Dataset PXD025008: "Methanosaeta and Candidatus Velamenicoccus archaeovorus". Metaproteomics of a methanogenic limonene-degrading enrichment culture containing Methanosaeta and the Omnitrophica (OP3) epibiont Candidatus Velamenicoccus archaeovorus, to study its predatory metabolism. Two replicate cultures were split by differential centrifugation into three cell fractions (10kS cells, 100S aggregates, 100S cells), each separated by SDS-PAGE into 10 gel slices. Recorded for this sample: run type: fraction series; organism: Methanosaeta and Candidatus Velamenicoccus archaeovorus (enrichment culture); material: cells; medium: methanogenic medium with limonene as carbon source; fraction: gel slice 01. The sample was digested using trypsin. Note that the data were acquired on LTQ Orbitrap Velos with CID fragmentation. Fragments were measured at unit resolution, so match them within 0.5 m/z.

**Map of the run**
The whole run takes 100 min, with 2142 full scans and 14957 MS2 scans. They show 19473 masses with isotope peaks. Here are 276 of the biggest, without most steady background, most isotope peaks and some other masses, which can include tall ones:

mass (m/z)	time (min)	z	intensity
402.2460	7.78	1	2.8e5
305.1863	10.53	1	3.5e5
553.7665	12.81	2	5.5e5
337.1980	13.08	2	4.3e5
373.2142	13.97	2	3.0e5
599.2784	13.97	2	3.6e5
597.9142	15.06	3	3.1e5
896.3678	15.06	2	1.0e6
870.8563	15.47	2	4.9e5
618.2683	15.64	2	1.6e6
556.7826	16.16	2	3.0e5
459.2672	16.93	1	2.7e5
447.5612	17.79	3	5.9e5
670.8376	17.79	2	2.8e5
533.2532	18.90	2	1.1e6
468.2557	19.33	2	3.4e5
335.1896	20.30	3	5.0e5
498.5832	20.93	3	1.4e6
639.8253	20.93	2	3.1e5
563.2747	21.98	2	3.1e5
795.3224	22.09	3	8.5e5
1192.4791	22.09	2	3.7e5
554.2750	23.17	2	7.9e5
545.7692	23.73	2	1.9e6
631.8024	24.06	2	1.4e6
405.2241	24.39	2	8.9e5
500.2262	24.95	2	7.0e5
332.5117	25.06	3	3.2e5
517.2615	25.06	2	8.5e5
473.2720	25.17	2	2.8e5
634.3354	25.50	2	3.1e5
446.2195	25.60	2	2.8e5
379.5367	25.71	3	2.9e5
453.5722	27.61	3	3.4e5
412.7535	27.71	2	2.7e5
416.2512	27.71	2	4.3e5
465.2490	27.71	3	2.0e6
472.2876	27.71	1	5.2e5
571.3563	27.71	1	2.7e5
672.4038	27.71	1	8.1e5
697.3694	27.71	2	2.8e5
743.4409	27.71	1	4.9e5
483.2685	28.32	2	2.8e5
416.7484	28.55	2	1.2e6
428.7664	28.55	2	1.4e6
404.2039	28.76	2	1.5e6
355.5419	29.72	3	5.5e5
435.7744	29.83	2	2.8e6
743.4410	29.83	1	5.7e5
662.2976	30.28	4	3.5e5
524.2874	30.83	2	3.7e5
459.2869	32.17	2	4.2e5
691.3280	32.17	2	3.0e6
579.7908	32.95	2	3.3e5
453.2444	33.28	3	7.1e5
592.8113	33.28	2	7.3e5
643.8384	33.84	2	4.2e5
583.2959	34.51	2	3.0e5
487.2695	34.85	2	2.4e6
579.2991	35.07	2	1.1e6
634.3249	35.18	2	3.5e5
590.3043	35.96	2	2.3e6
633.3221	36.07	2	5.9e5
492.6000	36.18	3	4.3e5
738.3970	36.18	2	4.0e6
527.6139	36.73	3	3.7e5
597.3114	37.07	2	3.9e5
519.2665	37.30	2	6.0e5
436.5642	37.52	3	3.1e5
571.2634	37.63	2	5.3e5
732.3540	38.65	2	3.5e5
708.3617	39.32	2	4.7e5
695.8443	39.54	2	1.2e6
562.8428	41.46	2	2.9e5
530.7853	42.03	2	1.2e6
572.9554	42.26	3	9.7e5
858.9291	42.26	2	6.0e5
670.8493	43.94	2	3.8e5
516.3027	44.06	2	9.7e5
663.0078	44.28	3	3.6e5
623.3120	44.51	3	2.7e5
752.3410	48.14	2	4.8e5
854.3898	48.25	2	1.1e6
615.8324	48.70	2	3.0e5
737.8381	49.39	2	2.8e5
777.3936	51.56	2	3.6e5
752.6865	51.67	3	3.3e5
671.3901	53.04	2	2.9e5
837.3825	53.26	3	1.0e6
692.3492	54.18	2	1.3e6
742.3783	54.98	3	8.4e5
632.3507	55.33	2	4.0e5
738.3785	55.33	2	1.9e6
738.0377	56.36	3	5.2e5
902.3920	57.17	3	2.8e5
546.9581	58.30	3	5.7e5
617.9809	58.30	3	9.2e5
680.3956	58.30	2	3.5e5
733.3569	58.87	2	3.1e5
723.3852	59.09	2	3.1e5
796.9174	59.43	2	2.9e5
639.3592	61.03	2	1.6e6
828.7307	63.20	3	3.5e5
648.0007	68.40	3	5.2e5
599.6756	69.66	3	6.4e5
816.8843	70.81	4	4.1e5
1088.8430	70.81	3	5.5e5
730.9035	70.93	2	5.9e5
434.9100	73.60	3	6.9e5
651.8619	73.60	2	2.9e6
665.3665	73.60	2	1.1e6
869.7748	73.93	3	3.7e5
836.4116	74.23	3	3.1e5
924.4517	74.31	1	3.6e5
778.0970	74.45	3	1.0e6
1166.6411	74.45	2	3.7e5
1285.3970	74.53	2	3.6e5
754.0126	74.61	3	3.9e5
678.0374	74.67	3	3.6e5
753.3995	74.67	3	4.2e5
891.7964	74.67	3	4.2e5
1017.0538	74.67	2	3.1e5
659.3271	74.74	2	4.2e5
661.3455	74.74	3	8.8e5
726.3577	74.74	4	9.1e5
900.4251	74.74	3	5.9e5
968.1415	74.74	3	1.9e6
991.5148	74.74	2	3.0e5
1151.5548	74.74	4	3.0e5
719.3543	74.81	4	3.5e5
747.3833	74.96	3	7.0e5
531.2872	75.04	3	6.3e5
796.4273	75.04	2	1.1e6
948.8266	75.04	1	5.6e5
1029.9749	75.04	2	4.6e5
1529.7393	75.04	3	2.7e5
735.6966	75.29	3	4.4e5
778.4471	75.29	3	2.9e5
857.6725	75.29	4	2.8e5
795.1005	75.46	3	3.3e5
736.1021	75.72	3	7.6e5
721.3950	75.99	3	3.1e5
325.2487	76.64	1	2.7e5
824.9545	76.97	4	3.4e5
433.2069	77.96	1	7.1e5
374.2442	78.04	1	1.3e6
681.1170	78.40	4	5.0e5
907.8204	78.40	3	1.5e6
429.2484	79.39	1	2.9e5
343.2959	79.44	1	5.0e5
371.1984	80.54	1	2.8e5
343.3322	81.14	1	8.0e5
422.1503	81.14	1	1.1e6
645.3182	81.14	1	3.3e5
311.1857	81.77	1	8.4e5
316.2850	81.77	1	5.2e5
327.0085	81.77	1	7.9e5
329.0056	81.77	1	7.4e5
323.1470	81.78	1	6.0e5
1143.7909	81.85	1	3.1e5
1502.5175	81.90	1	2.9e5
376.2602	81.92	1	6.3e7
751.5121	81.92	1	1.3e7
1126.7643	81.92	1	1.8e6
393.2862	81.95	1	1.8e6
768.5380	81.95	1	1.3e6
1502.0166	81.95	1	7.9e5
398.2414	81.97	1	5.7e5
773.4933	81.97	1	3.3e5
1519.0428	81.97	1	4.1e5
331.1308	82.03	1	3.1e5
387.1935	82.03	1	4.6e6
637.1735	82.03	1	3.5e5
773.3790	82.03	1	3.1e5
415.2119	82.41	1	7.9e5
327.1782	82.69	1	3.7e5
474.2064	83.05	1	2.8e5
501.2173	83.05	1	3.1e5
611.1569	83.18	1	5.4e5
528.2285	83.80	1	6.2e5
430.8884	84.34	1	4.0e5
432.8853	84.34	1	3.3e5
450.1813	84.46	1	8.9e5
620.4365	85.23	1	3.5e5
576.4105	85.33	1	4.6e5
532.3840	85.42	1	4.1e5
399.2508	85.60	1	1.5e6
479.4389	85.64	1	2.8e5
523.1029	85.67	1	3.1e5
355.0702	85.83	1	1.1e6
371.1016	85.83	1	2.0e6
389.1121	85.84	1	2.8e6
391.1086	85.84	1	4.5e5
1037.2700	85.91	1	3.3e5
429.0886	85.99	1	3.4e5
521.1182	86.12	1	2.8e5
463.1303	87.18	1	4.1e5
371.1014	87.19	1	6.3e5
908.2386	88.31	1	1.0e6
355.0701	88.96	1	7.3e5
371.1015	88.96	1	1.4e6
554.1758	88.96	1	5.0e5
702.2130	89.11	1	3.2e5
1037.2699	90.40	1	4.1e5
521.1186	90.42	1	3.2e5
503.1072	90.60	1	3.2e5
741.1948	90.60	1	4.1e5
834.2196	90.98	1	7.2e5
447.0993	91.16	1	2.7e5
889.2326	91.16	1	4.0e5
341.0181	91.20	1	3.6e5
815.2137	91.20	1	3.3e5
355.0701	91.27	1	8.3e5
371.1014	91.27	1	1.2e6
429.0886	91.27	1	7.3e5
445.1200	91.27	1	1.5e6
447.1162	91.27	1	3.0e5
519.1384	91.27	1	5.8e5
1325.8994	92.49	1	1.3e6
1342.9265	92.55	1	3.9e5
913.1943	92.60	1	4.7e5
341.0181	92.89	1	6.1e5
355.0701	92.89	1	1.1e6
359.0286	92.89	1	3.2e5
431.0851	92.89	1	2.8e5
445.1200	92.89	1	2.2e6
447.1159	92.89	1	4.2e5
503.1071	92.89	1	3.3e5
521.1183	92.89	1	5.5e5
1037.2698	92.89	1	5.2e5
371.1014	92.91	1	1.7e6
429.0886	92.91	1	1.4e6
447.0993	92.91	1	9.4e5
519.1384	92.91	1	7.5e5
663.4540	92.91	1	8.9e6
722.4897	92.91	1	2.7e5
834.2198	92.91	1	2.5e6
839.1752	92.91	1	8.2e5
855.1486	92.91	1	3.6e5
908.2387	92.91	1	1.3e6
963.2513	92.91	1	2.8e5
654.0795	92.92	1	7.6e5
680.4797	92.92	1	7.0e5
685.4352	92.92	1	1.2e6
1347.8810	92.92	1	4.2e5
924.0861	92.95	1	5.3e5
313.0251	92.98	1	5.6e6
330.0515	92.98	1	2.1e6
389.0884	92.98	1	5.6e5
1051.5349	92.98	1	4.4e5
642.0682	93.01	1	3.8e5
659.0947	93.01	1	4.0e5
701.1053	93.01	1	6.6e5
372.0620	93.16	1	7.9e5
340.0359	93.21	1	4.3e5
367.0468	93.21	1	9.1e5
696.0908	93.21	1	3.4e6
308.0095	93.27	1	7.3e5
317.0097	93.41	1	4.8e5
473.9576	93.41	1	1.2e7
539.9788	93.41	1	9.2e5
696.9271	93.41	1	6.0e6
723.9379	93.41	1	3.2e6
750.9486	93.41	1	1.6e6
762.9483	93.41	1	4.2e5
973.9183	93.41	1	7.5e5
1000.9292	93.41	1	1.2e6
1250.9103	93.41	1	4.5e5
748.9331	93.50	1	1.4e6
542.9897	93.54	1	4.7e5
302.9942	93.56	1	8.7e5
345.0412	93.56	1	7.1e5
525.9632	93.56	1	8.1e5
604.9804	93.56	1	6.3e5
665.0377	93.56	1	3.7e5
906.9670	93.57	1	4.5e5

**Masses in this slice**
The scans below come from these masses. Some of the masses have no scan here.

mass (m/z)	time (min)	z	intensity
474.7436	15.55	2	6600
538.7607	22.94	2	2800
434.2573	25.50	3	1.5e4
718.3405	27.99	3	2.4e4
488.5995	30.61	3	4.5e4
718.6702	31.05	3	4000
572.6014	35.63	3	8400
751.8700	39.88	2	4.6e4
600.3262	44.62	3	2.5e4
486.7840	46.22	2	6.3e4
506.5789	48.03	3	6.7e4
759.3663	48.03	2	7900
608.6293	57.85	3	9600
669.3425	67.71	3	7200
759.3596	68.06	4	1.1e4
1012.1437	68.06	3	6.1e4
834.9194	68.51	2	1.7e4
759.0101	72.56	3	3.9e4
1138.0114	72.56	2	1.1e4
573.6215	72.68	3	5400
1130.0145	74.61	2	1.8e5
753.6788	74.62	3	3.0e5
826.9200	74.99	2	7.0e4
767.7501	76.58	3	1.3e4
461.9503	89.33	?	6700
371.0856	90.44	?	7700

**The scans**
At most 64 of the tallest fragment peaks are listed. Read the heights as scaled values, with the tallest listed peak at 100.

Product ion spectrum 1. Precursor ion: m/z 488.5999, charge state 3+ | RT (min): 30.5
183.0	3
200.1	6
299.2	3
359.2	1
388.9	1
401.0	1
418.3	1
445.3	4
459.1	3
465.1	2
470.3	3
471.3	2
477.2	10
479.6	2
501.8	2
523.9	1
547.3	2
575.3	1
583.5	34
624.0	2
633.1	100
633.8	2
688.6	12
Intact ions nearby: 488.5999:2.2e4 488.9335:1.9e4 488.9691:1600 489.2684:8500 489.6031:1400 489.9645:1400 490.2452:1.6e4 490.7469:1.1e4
Suggested sequence: AQVYILTKEEGGR
Posterior probability: 0.99
Assigned peaks: b2 (200.1), b3 (299.2), y4 (418.3), y12^3 (465.1), y9^2 (501.8), y5 (547.3), b5 (575.3), y10^2 (583.5), y11^2 (633.1), y12-NH3^2 or b6 (688.6)

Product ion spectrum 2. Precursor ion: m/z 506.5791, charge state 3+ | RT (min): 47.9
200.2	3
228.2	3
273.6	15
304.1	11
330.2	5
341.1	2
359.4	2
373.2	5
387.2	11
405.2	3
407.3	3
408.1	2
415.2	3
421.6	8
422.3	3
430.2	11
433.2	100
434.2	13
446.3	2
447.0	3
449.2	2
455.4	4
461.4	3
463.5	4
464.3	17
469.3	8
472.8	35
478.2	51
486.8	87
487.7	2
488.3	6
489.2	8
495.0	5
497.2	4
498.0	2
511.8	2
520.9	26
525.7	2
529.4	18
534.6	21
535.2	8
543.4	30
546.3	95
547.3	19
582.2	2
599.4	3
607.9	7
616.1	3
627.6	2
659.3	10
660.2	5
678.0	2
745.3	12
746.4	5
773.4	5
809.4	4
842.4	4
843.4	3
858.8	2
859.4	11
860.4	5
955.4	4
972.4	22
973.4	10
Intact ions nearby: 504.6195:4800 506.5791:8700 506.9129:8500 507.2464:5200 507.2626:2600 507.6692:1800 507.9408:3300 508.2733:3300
Suggested sequence: YSHDLENLIEER
Posterior probability: 0.99
Assigned peaks: y4^2 (273.6), y2 (304.1), y5^2 (330.2), b6^2 (373.2), y6^2 (387.2), y3-H2O (415.2), b7^2 (430.2), y3 (433.2), y3+i (434.2), b8^2 (486.8), b9^2 (543.4), y4 (546.3), y4+i (547.3), b10^2 (607.9), y5 (659.3), y5+i (660.2), b6 (745.3), b6+i (746.4), y6 (773.4), b7-NH3 (842.4), b7-NH3+i (843.4), b7 (859.4), b7+i (860.4), b8-NH3 (955.4), b8 (972.4), b8+i (973.4)

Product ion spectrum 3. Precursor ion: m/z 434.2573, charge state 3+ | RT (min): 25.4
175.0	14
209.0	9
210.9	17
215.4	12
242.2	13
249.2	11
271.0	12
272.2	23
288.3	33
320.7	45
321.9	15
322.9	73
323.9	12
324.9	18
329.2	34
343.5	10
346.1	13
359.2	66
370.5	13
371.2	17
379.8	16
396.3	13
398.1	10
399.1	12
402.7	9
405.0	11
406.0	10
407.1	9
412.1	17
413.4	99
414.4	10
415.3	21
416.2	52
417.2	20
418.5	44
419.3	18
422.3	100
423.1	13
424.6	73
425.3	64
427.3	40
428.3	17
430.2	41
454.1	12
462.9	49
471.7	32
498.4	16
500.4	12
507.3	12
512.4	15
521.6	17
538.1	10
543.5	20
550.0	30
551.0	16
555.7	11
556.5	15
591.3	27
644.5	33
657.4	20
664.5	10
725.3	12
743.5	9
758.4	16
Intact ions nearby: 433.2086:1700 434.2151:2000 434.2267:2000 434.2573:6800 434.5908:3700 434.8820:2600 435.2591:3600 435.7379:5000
Suggested sequence: LKGQTETLAAIR
Posterior probability: 0.99
Assigned peaks: b2 (242.2), y2 (288.3), y6^2 (322.9), b6^2 (329.2), y3 (359.2), b7^2 (379.8), b4 (427.3), y4 (430.2), b9-H2O^2 (462.9), b9^2 (471.7), a5 (500.4), b10^2 (507.3), y5 (543.5), y6 (644.5), b6 (657.4), b7 (758.4)

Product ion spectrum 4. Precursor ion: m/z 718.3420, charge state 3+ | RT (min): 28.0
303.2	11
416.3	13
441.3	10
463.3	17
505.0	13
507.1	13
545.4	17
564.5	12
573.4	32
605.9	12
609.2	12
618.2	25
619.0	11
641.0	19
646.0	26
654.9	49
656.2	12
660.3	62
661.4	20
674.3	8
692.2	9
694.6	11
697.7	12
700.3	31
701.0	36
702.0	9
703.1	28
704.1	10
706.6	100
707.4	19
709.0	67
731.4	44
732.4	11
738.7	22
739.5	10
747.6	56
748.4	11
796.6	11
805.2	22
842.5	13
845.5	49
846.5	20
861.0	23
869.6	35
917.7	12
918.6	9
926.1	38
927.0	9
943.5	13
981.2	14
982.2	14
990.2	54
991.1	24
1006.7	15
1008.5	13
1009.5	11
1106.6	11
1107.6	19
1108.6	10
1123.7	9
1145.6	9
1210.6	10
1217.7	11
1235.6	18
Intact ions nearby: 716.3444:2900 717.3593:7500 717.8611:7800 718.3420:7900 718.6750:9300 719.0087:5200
Suggested sequence: KGAIAEGNTTSDYNADEIQR
Posterior probability: 0.99
Assigned peaks: y2 (303.2), y3 (416.3), b5 (441.3), y8^2 (505.0), y4 (545.4), b12-H2O^2 (564.5), b12^2 (573.4), y10^2 (605.9), b13-H2O^2 (646.0), b13^2 (654.9), y11^2 (656.2), y5 (660.3), y5+i (661.4), y12^2 (706.6), y6 (731.4), y6+i (732.4), b15^2 (747.6), b16^2 (805.2), b9 (842.5), y7 (845.5), y7+i (846.5), b17^2 (869.6), b18^2 (926.1), b10 (943.5), b19^2 (990.2), y8 (1008.5), y9 (1123.7), b12 (1145.6), y10 (1210.6)

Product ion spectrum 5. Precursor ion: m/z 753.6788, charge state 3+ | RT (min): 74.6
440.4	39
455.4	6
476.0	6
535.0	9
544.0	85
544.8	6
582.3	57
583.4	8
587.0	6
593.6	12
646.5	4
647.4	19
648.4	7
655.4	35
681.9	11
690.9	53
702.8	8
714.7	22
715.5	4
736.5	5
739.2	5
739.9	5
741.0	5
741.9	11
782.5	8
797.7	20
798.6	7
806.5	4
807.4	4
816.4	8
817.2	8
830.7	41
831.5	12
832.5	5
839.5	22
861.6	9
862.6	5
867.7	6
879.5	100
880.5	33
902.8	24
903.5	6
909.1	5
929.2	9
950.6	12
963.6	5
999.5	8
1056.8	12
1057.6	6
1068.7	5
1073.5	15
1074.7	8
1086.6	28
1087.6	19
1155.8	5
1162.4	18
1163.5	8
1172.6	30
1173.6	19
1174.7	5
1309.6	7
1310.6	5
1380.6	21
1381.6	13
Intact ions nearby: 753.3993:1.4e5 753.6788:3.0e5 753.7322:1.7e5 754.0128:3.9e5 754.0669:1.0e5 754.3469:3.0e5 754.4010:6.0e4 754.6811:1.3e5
Suggested sequence: YSQWTDSMYFAPSIPYFR
Posterior probability: 0.90
Assigned peaks: y7^2 (440.4), y8^2 (476.0), y4 (582.3), y4+i (583.4), b10^2 (655.4), b11-H2O^2 (681.9), b11^2 (690.9), y6 (782.5), y13^2 (797.7), b14-H2O^2 (830.7), b14^2 (839.5), y7 (879.5), y7+i (880.5), y8 (950.6), b8 (999.5), b9 (1162.4), b9+i (1163.5), b10 (1309.6), b10+i (1310.6), b11 (1380.6), b11+i (1381.6)

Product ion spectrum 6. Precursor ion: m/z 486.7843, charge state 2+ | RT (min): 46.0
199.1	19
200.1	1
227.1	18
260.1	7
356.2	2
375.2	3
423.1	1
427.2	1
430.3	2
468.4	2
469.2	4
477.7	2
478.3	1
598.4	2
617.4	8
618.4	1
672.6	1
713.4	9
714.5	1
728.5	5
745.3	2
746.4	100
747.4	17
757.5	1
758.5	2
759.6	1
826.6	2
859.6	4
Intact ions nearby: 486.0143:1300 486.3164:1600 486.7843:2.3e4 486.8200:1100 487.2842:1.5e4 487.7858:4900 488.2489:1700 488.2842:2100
Suggested sequence: LIEELDLK
Posterior probability: 0.99
Assigned peaks: a2 (199.1), b2 (227.1), y2 (260.1), b3 (356.2), y3 (375.2), b5 (598.4), y5 (617.4), y5+i (618.4), b6 (713.4), b6+i (714.5), y6-H2O (728.5), y6 (746.4), y6+i (747.4), y7 (859.6)

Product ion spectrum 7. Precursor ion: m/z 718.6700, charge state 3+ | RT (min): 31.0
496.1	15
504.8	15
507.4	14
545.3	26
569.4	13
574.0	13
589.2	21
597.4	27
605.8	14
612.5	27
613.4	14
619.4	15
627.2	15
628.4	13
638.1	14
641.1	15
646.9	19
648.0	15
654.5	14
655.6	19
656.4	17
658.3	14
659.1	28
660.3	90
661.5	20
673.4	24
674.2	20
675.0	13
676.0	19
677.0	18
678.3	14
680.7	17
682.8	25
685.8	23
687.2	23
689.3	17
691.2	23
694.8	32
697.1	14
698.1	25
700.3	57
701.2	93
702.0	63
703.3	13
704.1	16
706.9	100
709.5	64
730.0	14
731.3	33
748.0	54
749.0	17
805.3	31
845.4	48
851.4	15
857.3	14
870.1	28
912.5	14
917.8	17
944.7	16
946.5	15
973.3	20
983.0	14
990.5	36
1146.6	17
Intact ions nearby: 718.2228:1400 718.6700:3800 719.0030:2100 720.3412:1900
Against scan 4, this peptide measures about 0.98 Da heavier. Recurring here: that scan's b16^2, b19^2, y4, y5, y6, y7, y10^2 and y12^2.
Suggested sequence: KGAIAEGN(deam)TTSDYNADEIQR
Posterior probability: 0.90
Assigned peaks: y4 (545.3), b12^2 (574.0), y10^2 (605.8), b7 (627.2), b13^2 (655.6), y5 (660.3), y5+i (661.5), y12^2 (706.9), y6 (731.3), b15^2 (748.0), b16^2 (805.3), y7 (845.4), y15^2 (857.3), b17^2 (870.1), b19^2 (990.5), b12 (1146.6)

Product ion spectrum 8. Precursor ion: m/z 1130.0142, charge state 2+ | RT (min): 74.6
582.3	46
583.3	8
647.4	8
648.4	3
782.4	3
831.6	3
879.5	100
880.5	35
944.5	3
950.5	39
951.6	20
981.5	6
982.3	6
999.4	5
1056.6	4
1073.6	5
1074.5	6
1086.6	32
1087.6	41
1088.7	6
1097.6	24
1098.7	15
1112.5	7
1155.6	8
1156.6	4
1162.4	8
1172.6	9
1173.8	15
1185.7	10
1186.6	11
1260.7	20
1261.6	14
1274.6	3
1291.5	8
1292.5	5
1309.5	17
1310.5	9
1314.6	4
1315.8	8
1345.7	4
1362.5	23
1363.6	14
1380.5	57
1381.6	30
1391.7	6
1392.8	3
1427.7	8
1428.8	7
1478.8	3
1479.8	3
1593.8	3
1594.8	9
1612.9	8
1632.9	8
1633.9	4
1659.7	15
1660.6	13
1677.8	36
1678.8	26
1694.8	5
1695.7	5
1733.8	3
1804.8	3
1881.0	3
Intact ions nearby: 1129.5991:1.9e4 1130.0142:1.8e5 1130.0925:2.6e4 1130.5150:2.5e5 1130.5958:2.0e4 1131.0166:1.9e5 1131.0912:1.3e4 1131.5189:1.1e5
Same neutral mass as scan 5, in a different charge state and at about the same time. Shared peaks include scan 5's b8, b9, b10, b11, y4, y6, y7 and y8.
Suggested sequence: YSQWTDSMYFAPSIPYFR
Posterior probability: 0.99
Assigned peaks: y4 (582.3), y4+i (583.3), y6 (782.4), y7 (879.5), y7+i (880.5), y8 (950.5), y8+i (951.6), b8-H2O (981.5), b8 (999.4), y9 (1097.6), y9+i (1098.7), b9 (1162.4), y10 (1260.7), y10+i (1261.6), b10-H2O (1291.5), b10 (1309.5), b10+i (1310.5), b11-H2O (1362.5), b11-H2O+i (1363.6), b11 (1380.5), b11+i (1381.6), y11 (1391.7), y11+i (1392.8), y12 (1478.8), y12+i (1479.8), y13 (1593.8), b14-H2O (1659.7), b14-H2O+i (1660.6), b14 (1677.8), b14+i (1678.8), y14 (1694.8), y14+i (1695.7), y15 (1881.0)

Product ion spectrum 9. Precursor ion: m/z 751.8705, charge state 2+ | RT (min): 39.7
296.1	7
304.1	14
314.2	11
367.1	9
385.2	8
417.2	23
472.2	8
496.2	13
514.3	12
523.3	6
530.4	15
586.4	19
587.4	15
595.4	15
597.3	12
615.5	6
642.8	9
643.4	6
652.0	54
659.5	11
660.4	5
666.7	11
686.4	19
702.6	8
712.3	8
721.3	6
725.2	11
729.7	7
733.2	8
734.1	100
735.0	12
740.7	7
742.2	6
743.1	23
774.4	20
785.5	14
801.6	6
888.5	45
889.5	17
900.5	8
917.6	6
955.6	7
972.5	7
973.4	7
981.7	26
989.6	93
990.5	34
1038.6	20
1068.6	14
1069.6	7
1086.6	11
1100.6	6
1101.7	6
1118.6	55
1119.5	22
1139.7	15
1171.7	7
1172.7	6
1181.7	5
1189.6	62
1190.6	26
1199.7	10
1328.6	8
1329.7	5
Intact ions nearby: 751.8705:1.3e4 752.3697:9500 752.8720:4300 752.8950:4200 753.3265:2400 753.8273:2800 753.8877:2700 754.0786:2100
Suggested sequence: EAIAETNDELLER
Posterior probability: 0.99
Assigned peaks: b3-H2O (296.1), y2 (304.1), b3 (314.2), b4-H2O (367.1), b4 (385.2), y3 (417.2), b5-H2O (496.2), b5 (514.3), y4 (530.4), y10-H2O^2 (586.4), y10^2 (595.4), b6-H2O (597.3), b6 (615.5), y11-H2O^2 (642.8), y11^2 (652.0), y5 (659.5), y5+i (660.4), b7-NH3 (712.3), precursor-H2O^2 (743.1), y6 (774.4), y7 (888.5), y7+i (889.5), y8-NH3 (972.5), b9 (973.4), y8 (989.6), y8+i (990.5), b10-H2O (1068.6), b10 (1086.6), y9-H2O (1100.6), y9-NH3 (1101.7), y9 (1118.6), y9+i (1119.5), b11-H2O (1181.7), y10 (1189.6), y10+i (1190.6), b11 (1199.7), b12 (1328.6), b12+i (1329.7)

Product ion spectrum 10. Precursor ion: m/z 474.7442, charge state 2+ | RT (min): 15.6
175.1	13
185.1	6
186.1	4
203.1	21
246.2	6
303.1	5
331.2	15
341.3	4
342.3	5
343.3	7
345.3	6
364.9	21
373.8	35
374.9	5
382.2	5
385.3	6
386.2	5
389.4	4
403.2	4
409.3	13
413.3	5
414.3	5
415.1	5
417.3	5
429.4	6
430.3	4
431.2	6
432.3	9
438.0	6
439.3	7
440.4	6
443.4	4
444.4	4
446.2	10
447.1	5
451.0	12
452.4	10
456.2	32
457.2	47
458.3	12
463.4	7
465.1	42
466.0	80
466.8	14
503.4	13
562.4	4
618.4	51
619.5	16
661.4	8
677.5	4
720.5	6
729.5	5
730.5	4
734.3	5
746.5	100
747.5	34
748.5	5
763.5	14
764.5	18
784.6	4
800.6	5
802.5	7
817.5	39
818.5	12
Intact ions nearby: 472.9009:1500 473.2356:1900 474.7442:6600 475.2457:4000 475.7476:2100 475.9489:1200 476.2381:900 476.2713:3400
Suggested sequence: MAQDASVVK
Posterior probability: 0.99
Assigned peaks: a2 (175.1), b2-H2O (185.1), b2 (203.1), y2 (246.2), b3 (331.2), y3 (345.3), y7-H2O^2 (364.9), y7^2 (373.8), y8^2 (409.3), y4-H2O (414.3), y4 (432.3), b4 (446.2), precursor-H2O^2 (466.0), y5 (503.4), y6 (618.4), y6+i (619.5), y7-NH3 (729.5), y7 (746.5), y7+i (747.5), b8 (802.5), y8 (817.5), y8+i (818.5)

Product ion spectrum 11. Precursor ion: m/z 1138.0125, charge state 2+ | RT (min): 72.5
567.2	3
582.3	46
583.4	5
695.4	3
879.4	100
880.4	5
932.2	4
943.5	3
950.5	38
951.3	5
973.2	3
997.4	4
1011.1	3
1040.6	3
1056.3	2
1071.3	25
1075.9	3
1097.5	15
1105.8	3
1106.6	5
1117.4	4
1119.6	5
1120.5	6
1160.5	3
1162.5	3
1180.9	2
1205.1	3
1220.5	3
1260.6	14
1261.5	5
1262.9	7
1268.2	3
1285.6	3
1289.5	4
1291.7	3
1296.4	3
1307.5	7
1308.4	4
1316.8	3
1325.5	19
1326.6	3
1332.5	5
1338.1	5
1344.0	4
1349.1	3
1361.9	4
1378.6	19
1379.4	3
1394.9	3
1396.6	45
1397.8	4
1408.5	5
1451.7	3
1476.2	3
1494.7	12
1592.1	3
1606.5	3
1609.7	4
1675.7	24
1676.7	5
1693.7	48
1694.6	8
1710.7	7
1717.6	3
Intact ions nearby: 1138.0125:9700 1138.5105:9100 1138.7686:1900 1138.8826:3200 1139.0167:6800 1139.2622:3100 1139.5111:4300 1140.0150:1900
Against scan 5, the neutral mass is about 16.00 Da heavier. Shared peaks include that scan's y4, y7 and y8. Shifted by that mass: that scan's b10 to 1325.5, b11 to 1396.6.
Suggested sequence: YSQWTDSM(ox)YFAPSIPYFR
Posterior probability: 0.99
Assigned peaks: y4 (582.3), y4+i (583.4), y5 (695.4), y7 (879.4), y7+i (880.4), y8 (950.5), y8+i (951.3), b8-H2O (997.4), y9 (1097.5), b9-H2O (1160.5), y10 (1260.6), y10+i (1261.5), b10-H2O (1307.5), b10 (1325.5), b10+i (1326.6), b11-H2O (1378.6), b11-H2O+i (1379.4), b11 (1396.6), y12 (1494.7), y13 (1609.7), b14-H2O (1675.7), b14 (1693.7), b14+i (1694.6), y14 (1710.7)

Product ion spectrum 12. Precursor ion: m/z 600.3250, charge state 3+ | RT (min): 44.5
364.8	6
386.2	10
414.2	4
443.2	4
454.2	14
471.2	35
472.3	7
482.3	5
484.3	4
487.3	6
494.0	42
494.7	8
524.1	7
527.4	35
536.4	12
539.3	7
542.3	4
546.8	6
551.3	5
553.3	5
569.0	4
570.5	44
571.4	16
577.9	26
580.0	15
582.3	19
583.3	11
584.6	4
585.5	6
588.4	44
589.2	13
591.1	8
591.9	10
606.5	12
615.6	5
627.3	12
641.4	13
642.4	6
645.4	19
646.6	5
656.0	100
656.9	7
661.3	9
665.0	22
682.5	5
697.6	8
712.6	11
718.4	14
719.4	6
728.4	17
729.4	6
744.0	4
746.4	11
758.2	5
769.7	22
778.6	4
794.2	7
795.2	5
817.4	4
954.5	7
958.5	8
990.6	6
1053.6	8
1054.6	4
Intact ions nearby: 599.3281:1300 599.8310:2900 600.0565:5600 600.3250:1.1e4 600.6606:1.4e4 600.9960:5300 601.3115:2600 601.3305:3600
Suggested sequence: SGVNIVASPEVTGTVNVR
Posterior probability: 0.99
Assigned peaks: b5-NH3 (454.2), b5 (471.2), b5+i (472.3), y4 (487.3), b11^2 (527.4), y10^2 (536.4), b6-NH3 (553.3), b6 (570.5), b6+i (571.4), b12^2 (577.9), y11^2 (580.0), y5 (588.4), b13^2 or y12-H2O^2 (606.5), y12^2 (615.6), y6-H2O (627.3), b7 (641.4), b7+i (642.4), y6 (645.4), y13-H2O^2 (656.0), y13^2 (665.0), b8 (728.4), y7 (746.4), y15-H2O^2 (769.7), y15^2 (778.6), b10 (954.5), b11 (1053.6), b11+i (1054.6)

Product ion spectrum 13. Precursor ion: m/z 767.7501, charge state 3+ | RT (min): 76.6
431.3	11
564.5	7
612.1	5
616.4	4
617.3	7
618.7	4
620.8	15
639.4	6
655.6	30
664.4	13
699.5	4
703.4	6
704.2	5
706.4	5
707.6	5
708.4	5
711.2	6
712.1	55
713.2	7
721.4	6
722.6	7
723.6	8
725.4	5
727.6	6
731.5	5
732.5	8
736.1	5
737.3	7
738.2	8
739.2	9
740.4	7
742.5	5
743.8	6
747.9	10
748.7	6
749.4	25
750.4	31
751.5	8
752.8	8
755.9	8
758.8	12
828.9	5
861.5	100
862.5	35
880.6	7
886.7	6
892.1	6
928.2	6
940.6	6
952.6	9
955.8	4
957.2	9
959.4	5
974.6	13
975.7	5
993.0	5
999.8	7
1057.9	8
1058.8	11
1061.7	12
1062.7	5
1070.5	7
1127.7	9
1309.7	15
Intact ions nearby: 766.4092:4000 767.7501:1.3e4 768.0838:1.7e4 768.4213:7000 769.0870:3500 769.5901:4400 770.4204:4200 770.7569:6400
Suggested sequence: SVIENLTEAIGLSLPFELAER
Posterior probability: 0.90
Assigned peaks: y7^2 (431.3), b11^2 (564.5), y11^2 (616.4), y5 (617.3), b12^2 (620.8), b6-NH3 (639.4), b13-H2O^2 (655.6), b14-H2O^2 (712.1), y7 (861.5), y7+i (862.5), y8 (974.6), y8+i (975.7), y9 (1061.7), y9+i (1062.7), b10 (1070.5), b11 (1127.7), b13-H2O (1309.7)

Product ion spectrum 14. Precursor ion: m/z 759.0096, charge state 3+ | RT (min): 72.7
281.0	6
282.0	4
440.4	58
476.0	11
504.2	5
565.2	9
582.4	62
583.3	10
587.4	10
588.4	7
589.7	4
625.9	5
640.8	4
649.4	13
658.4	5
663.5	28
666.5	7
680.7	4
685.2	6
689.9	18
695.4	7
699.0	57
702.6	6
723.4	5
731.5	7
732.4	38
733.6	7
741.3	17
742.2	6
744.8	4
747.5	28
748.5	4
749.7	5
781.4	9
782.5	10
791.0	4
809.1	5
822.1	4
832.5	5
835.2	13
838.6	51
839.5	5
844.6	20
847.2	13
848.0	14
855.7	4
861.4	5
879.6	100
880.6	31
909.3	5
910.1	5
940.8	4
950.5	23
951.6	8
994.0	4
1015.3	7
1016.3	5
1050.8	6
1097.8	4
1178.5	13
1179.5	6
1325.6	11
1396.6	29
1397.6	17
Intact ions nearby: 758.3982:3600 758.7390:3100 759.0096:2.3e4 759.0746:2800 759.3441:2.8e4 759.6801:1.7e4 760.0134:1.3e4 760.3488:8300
The same neutral mass as scan 11, in a different charge state and at about the same time. The peaks in common include that scan's b10, b11, y4, y5, y7, y8 and y9.
Suggested sequence: YSQWTDSM(ox)YFAPSIPYFR
Posterior probability: 0.99
Assigned peaks: y7^2 (440.4), y8^2 (476.0), b4 (565.2), y4 (582.4), y4+i (583.3), b9^2 (589.7), b5-NH3 (649.4), b10^2 (663.5), b11-H2O^2 (689.9), y5 (695.4), b11^2 (699.0), b12^2 (747.5), b6 (781.4), y6 (782.5), b13^2 (791.0), b14-H2O^2 (838.6), y14-H2O^2 or b14^2 (847.2), y7-H2O (861.4), y7 (879.6), y7+i (880.6), y8 (950.5), y8+i (951.6), b8 (1015.3), b8+i (1016.3), y9 (1097.8), b9 (1178.5), b9+i (1179.5), b10 (1325.6), b11 (1396.6), b11+i (1397.6)

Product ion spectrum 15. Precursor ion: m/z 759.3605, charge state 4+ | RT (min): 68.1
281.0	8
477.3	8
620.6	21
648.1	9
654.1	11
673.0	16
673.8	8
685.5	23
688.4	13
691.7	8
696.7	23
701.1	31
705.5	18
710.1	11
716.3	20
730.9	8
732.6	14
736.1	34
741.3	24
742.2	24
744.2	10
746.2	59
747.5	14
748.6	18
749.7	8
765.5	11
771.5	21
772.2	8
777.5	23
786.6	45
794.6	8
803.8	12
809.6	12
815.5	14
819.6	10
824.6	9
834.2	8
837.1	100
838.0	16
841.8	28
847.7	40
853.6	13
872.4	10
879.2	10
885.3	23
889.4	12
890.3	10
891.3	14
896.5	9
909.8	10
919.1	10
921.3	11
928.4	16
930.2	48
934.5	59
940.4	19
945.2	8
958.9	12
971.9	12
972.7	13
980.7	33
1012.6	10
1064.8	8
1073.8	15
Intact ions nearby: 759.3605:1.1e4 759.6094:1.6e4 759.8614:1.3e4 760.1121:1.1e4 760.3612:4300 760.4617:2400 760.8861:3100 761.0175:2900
Suggested sequence: TDFINNPSWTWTTTEQDIGSHSIEVR
Posterior probability: 0.99
Assigned peaks: b4 (477.3), y12^2 (685.5), b6-NH3 (688.4), b6 (705.5), y18^3 (716.3), y13^2 (736.1), y20^3 or y14-H2O^2 (777.5), y14^2 (786.6), b14-H2O^2 (824.6), y15^2 (837.1), b8-NH3 (872.4), b8 (889.4), y16^2 (930.2), y24^3 (940.4), y17^2 (980.7), y18^2 (1073.8)

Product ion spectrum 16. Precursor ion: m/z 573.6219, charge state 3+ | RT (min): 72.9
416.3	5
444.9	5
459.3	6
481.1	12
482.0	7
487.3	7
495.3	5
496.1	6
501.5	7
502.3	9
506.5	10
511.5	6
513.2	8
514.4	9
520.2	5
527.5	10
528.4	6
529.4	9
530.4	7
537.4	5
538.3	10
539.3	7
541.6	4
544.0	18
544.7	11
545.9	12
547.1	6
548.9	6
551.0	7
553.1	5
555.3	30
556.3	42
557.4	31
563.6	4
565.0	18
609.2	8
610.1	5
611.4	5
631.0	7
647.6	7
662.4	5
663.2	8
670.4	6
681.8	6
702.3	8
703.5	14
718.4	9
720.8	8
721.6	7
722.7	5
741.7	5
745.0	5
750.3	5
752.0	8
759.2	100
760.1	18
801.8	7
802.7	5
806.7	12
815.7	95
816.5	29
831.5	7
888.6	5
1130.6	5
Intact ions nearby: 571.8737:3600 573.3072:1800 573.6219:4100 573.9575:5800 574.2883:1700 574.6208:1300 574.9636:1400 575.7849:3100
Suggested sequence: TDLEMQIEGLKEELA
Posterior probability: 0.99
Assigned peaks: y8^2 (444.9), b4 (459.3), b8^2 (481.1), y9^2 (501.5), y10-H2O^2 (556.3), y11^2 (631.0), y6 (702.3), b6 (718.4), y13^2 (752.0), b13^2 or y7 (759.2), b14^2 (815.7), b10 (1130.6)

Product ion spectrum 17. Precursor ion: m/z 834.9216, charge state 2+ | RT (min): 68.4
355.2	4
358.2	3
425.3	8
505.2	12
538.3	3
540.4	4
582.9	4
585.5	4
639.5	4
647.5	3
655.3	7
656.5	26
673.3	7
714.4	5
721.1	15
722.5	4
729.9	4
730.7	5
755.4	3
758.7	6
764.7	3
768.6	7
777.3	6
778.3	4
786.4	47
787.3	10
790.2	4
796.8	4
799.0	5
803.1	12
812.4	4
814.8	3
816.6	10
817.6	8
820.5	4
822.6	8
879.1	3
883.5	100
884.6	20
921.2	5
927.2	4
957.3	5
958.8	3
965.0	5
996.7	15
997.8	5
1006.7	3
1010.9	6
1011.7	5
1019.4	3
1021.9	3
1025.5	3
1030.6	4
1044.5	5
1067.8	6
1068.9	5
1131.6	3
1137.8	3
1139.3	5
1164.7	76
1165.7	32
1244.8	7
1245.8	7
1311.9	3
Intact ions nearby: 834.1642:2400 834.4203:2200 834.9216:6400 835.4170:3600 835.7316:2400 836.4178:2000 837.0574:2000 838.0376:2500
Suggested sequence: DIEM(ox)PALPFTIYSR
Posterior probability: 0.99
Assigned peaks: b3 (358.2), y3 (425.3), b4 (505.2), y4 (538.3), y5 (639.5), b6-H2O (655.3), y11^2 (656.5), b6 (673.3), y12^2 (721.1), y6 or b7 (786.4), y7 (883.5), y7+i (884.6), y8 (996.7), y8+i (997.8), b9 (1030.6), y9 (1067.8), y9+i (1068.9), b10 (1131.6), y10 (1164.7), y10+i (1165.7), b11 (1244.8), b11+i (1245.8), y11 (1311.9)

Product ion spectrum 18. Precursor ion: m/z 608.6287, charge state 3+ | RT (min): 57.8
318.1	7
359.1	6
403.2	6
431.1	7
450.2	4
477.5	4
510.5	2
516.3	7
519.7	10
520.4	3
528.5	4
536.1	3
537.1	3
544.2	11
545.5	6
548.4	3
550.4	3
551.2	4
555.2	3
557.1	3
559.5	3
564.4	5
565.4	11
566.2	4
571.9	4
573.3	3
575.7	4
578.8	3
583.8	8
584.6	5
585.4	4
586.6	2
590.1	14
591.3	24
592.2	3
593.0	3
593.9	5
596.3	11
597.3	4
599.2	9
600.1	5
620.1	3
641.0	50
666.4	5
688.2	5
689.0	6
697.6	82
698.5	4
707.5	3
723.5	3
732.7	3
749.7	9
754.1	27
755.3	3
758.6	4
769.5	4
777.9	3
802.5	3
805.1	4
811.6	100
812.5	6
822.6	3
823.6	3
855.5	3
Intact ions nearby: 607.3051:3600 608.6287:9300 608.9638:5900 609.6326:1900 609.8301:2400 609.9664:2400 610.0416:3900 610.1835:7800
Suggested sequence: AMDILNKPGDGFDAFGR
Posterior probability: 0.99
Assigned peaks: b3 (318.1), b4 (431.1), y4 (450.2), b5 (544.2), y5 (565.4), y5+i (566.2), y11^2 (583.8), y12^2 (641.0), y13^2 (697.6), y14^2 (754.1), y15^2 (811.6)

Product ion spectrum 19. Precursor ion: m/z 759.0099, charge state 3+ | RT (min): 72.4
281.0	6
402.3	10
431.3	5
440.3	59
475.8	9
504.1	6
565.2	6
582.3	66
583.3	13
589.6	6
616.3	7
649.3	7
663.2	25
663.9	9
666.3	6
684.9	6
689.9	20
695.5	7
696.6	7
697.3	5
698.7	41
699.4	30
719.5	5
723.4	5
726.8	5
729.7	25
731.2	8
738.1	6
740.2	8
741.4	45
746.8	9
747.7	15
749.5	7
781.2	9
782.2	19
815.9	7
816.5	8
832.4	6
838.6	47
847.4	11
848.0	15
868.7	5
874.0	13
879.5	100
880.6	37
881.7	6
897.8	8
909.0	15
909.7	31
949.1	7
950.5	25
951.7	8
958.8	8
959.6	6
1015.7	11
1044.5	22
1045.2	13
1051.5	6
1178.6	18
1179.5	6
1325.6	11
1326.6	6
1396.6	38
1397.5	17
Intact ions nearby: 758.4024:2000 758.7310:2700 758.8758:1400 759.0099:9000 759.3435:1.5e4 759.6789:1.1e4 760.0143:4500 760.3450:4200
Same precursor as scan 14 and at about the same time. The peaks in common include that scan's b11, b11^2, y4, y5, y7, y7^2, y8 and y8^2.
Suggested sequence: YSQWTDSM(ox)YFAPSIPYFR
Posterior probability: 0.99
Assigned peaks: y7^2 (440.3), y8^2 (475.8), y4 (582.3), y4+i (583.3), b5-NH3 (649.3), b10^2 (663.2), b5 (666.3), b11-H2O^2 (689.9), y5 (695.5), b11^2 (698.7), b12^2 or y12^2 (747.7), b6 (781.2), b14-H2O^2 (838.6), b14^2 (847.4), y7 (879.5), y7+i (880.6), y15^2 (949.1), y8 (950.5), y8+i (951.7), b9 (1178.6), b9+i (1179.5), b10 (1325.6), b10+i (1326.6), b11 (1396.6), b11+i (1397.5)

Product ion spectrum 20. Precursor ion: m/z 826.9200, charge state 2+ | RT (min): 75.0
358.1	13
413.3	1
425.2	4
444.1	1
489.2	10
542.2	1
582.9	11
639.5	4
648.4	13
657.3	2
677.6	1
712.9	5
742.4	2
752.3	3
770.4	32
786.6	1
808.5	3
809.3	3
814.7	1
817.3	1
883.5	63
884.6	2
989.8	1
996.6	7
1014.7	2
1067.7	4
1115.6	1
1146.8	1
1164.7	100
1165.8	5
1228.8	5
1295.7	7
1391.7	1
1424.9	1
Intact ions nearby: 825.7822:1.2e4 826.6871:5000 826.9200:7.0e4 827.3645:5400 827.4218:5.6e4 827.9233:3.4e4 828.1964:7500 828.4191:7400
Against scan 17, this peptide measures about 16.00 Da lighter. Shared peaks include that scan's b3, y3, y7, y9 and y10. Shifted by that mass: scan 17's b4 to 489.2, b6 to 657.3, b10 to 1115.6, b11 to 1228.8, y11 to 1295.7.
Suggested sequence: DIEMPALPFTIYSR
Posterior probability: 0.99
Assigned peaks: b3 (358.1), y3 (425.2), b4 (489.2), y10^2 (582.9), y11^2 (648.4), b6 (657.3), y12^2 (712.9), b7-H2O (752.3), b7 (770.4), y7 (883.5), y7+i (884.6), y9 (1067.7), b10 (1115.6), y10 (1164.7), y10+i (1165.8), b11 (1228.8), y11 (1295.7)

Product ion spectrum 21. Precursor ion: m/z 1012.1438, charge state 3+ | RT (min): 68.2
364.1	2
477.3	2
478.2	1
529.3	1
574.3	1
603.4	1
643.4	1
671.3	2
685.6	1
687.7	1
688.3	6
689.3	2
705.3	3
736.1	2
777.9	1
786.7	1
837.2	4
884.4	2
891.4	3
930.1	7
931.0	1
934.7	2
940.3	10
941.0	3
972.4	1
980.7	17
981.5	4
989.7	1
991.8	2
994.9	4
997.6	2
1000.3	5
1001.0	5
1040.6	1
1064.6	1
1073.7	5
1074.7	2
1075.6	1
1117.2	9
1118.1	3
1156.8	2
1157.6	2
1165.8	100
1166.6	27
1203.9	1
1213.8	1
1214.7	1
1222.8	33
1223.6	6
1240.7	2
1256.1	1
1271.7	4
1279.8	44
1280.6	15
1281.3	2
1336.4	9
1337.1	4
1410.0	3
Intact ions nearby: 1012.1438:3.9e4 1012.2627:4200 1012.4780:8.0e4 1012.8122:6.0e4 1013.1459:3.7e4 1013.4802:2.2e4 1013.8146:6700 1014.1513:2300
Same neutral mass as scan 15, in a different charge state and at about the same time. Shared peaks include that scan's b6, y15^2, y16^2, y17^2, y18^2 and y24^3.
Suggested sequence: TDFINNPSWTWTTTEQDIGSHSIEVR
Posterior probability: 0.99
Assigned peaks: b6-NH3 (688.3), b6-NH3+i (689.3), b6 (705.3), y15^2 (837.2), y23^3 (891.4), y16^2 (930.1), y24^3 (940.3), y17^2 (980.7), y9 (997.6), y18^2 (1073.7), y19^2 (1117.2), y20^2 (1165.8), y21^2 (1222.8), y22^2 (1279.8), y23^2 (1336.4), y24^2 (1410.0)

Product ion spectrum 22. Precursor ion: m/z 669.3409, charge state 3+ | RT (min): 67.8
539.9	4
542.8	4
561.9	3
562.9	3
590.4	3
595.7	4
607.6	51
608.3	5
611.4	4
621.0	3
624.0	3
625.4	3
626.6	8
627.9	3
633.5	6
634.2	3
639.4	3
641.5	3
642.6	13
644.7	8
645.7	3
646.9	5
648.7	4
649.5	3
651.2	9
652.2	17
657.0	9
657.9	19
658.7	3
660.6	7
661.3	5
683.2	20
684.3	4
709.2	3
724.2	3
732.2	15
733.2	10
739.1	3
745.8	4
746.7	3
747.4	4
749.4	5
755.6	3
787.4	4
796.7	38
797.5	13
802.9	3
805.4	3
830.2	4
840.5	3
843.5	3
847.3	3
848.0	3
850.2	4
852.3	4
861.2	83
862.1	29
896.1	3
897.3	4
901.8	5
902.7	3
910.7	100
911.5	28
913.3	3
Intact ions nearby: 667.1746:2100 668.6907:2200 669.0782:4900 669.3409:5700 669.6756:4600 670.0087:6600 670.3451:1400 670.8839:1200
Suggested sequence: GEVEQVLELTLDM(ox)TERK
Posterior probability: 0.90
Assigned peaks: y15^3 (607.6), y10^2 (626.6), y11^2 (683.2), y13^2 (796.7), y14^2 (861.2), y15^2 (910.7)

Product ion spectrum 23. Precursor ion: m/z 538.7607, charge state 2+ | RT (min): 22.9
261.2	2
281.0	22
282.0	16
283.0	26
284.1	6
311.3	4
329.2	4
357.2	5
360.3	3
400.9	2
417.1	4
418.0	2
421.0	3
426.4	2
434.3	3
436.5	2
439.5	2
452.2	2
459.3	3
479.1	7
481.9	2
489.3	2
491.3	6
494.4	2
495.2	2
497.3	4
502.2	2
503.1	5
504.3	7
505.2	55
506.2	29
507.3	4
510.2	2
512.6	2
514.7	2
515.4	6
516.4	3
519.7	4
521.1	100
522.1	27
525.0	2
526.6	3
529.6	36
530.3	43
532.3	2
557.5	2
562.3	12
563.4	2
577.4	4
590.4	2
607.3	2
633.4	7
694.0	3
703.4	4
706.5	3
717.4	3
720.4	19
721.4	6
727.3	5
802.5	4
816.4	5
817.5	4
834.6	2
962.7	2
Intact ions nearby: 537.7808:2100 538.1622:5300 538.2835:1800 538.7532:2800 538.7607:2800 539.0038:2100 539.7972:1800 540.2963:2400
Suggested sequence: ADGLSAGAQMR
Posterior probability: 0.99
Assigned peaks: a4 (329.2), b4 (357.2), y3 (434.3), b6-H2O (497.3), y4 (505.2), b6 (515.4), precursor-H2O^2 (529.6), y5 (562.3), y5+i (563.4), y6 (633.4), y7-NH3 (703.4), y7 (720.4), y7+i (721.4), y8-NH3 (816.4)

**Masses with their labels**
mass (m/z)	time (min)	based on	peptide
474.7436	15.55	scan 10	MAQDASVVK
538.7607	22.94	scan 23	ADGLSAGAQMR
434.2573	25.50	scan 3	LKGQTETLAAIR
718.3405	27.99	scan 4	KGAIAEGNTTSDYNADEIQR
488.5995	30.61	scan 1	AQVYILTKEEGGR
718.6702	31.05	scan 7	KGAIAEGN(deam)TTSDYNADEIQR
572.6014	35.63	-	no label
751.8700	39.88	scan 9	EAIAETNDELLER
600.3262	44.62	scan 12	SGVNIVASPEVTGTVNVR
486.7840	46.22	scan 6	LIEELDLK
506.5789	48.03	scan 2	YSHDLENLIEER
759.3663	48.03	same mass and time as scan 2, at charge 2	YSHDLENLIEER
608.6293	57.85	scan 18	AMDILNKPGDGFDAFGR
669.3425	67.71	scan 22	GEVEQVLELTLDM(ox)TERK
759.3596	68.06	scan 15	TDFINNPSWTWTTTEQDIGSHSIEVR
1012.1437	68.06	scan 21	TDFINNPSWTWTTTEQDIGSHSIEVR
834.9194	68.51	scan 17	DIEM(ox)PALPFTIYSR
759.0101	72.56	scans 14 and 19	YSQWTDSM(ox)YFAPSIPYFR
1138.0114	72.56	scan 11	YSQWTDSM(ox)YFAPSIPYFR
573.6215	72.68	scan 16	TDLEMQIEGLKEELA
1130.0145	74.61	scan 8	YSQWTDSMYFAPSIPYFR
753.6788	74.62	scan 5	YSQWTDSMYFAPSIPYFR
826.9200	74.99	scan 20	DIEMPALPFTIYSR
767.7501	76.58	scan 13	SVIENLTEAIGLSLPFELAER
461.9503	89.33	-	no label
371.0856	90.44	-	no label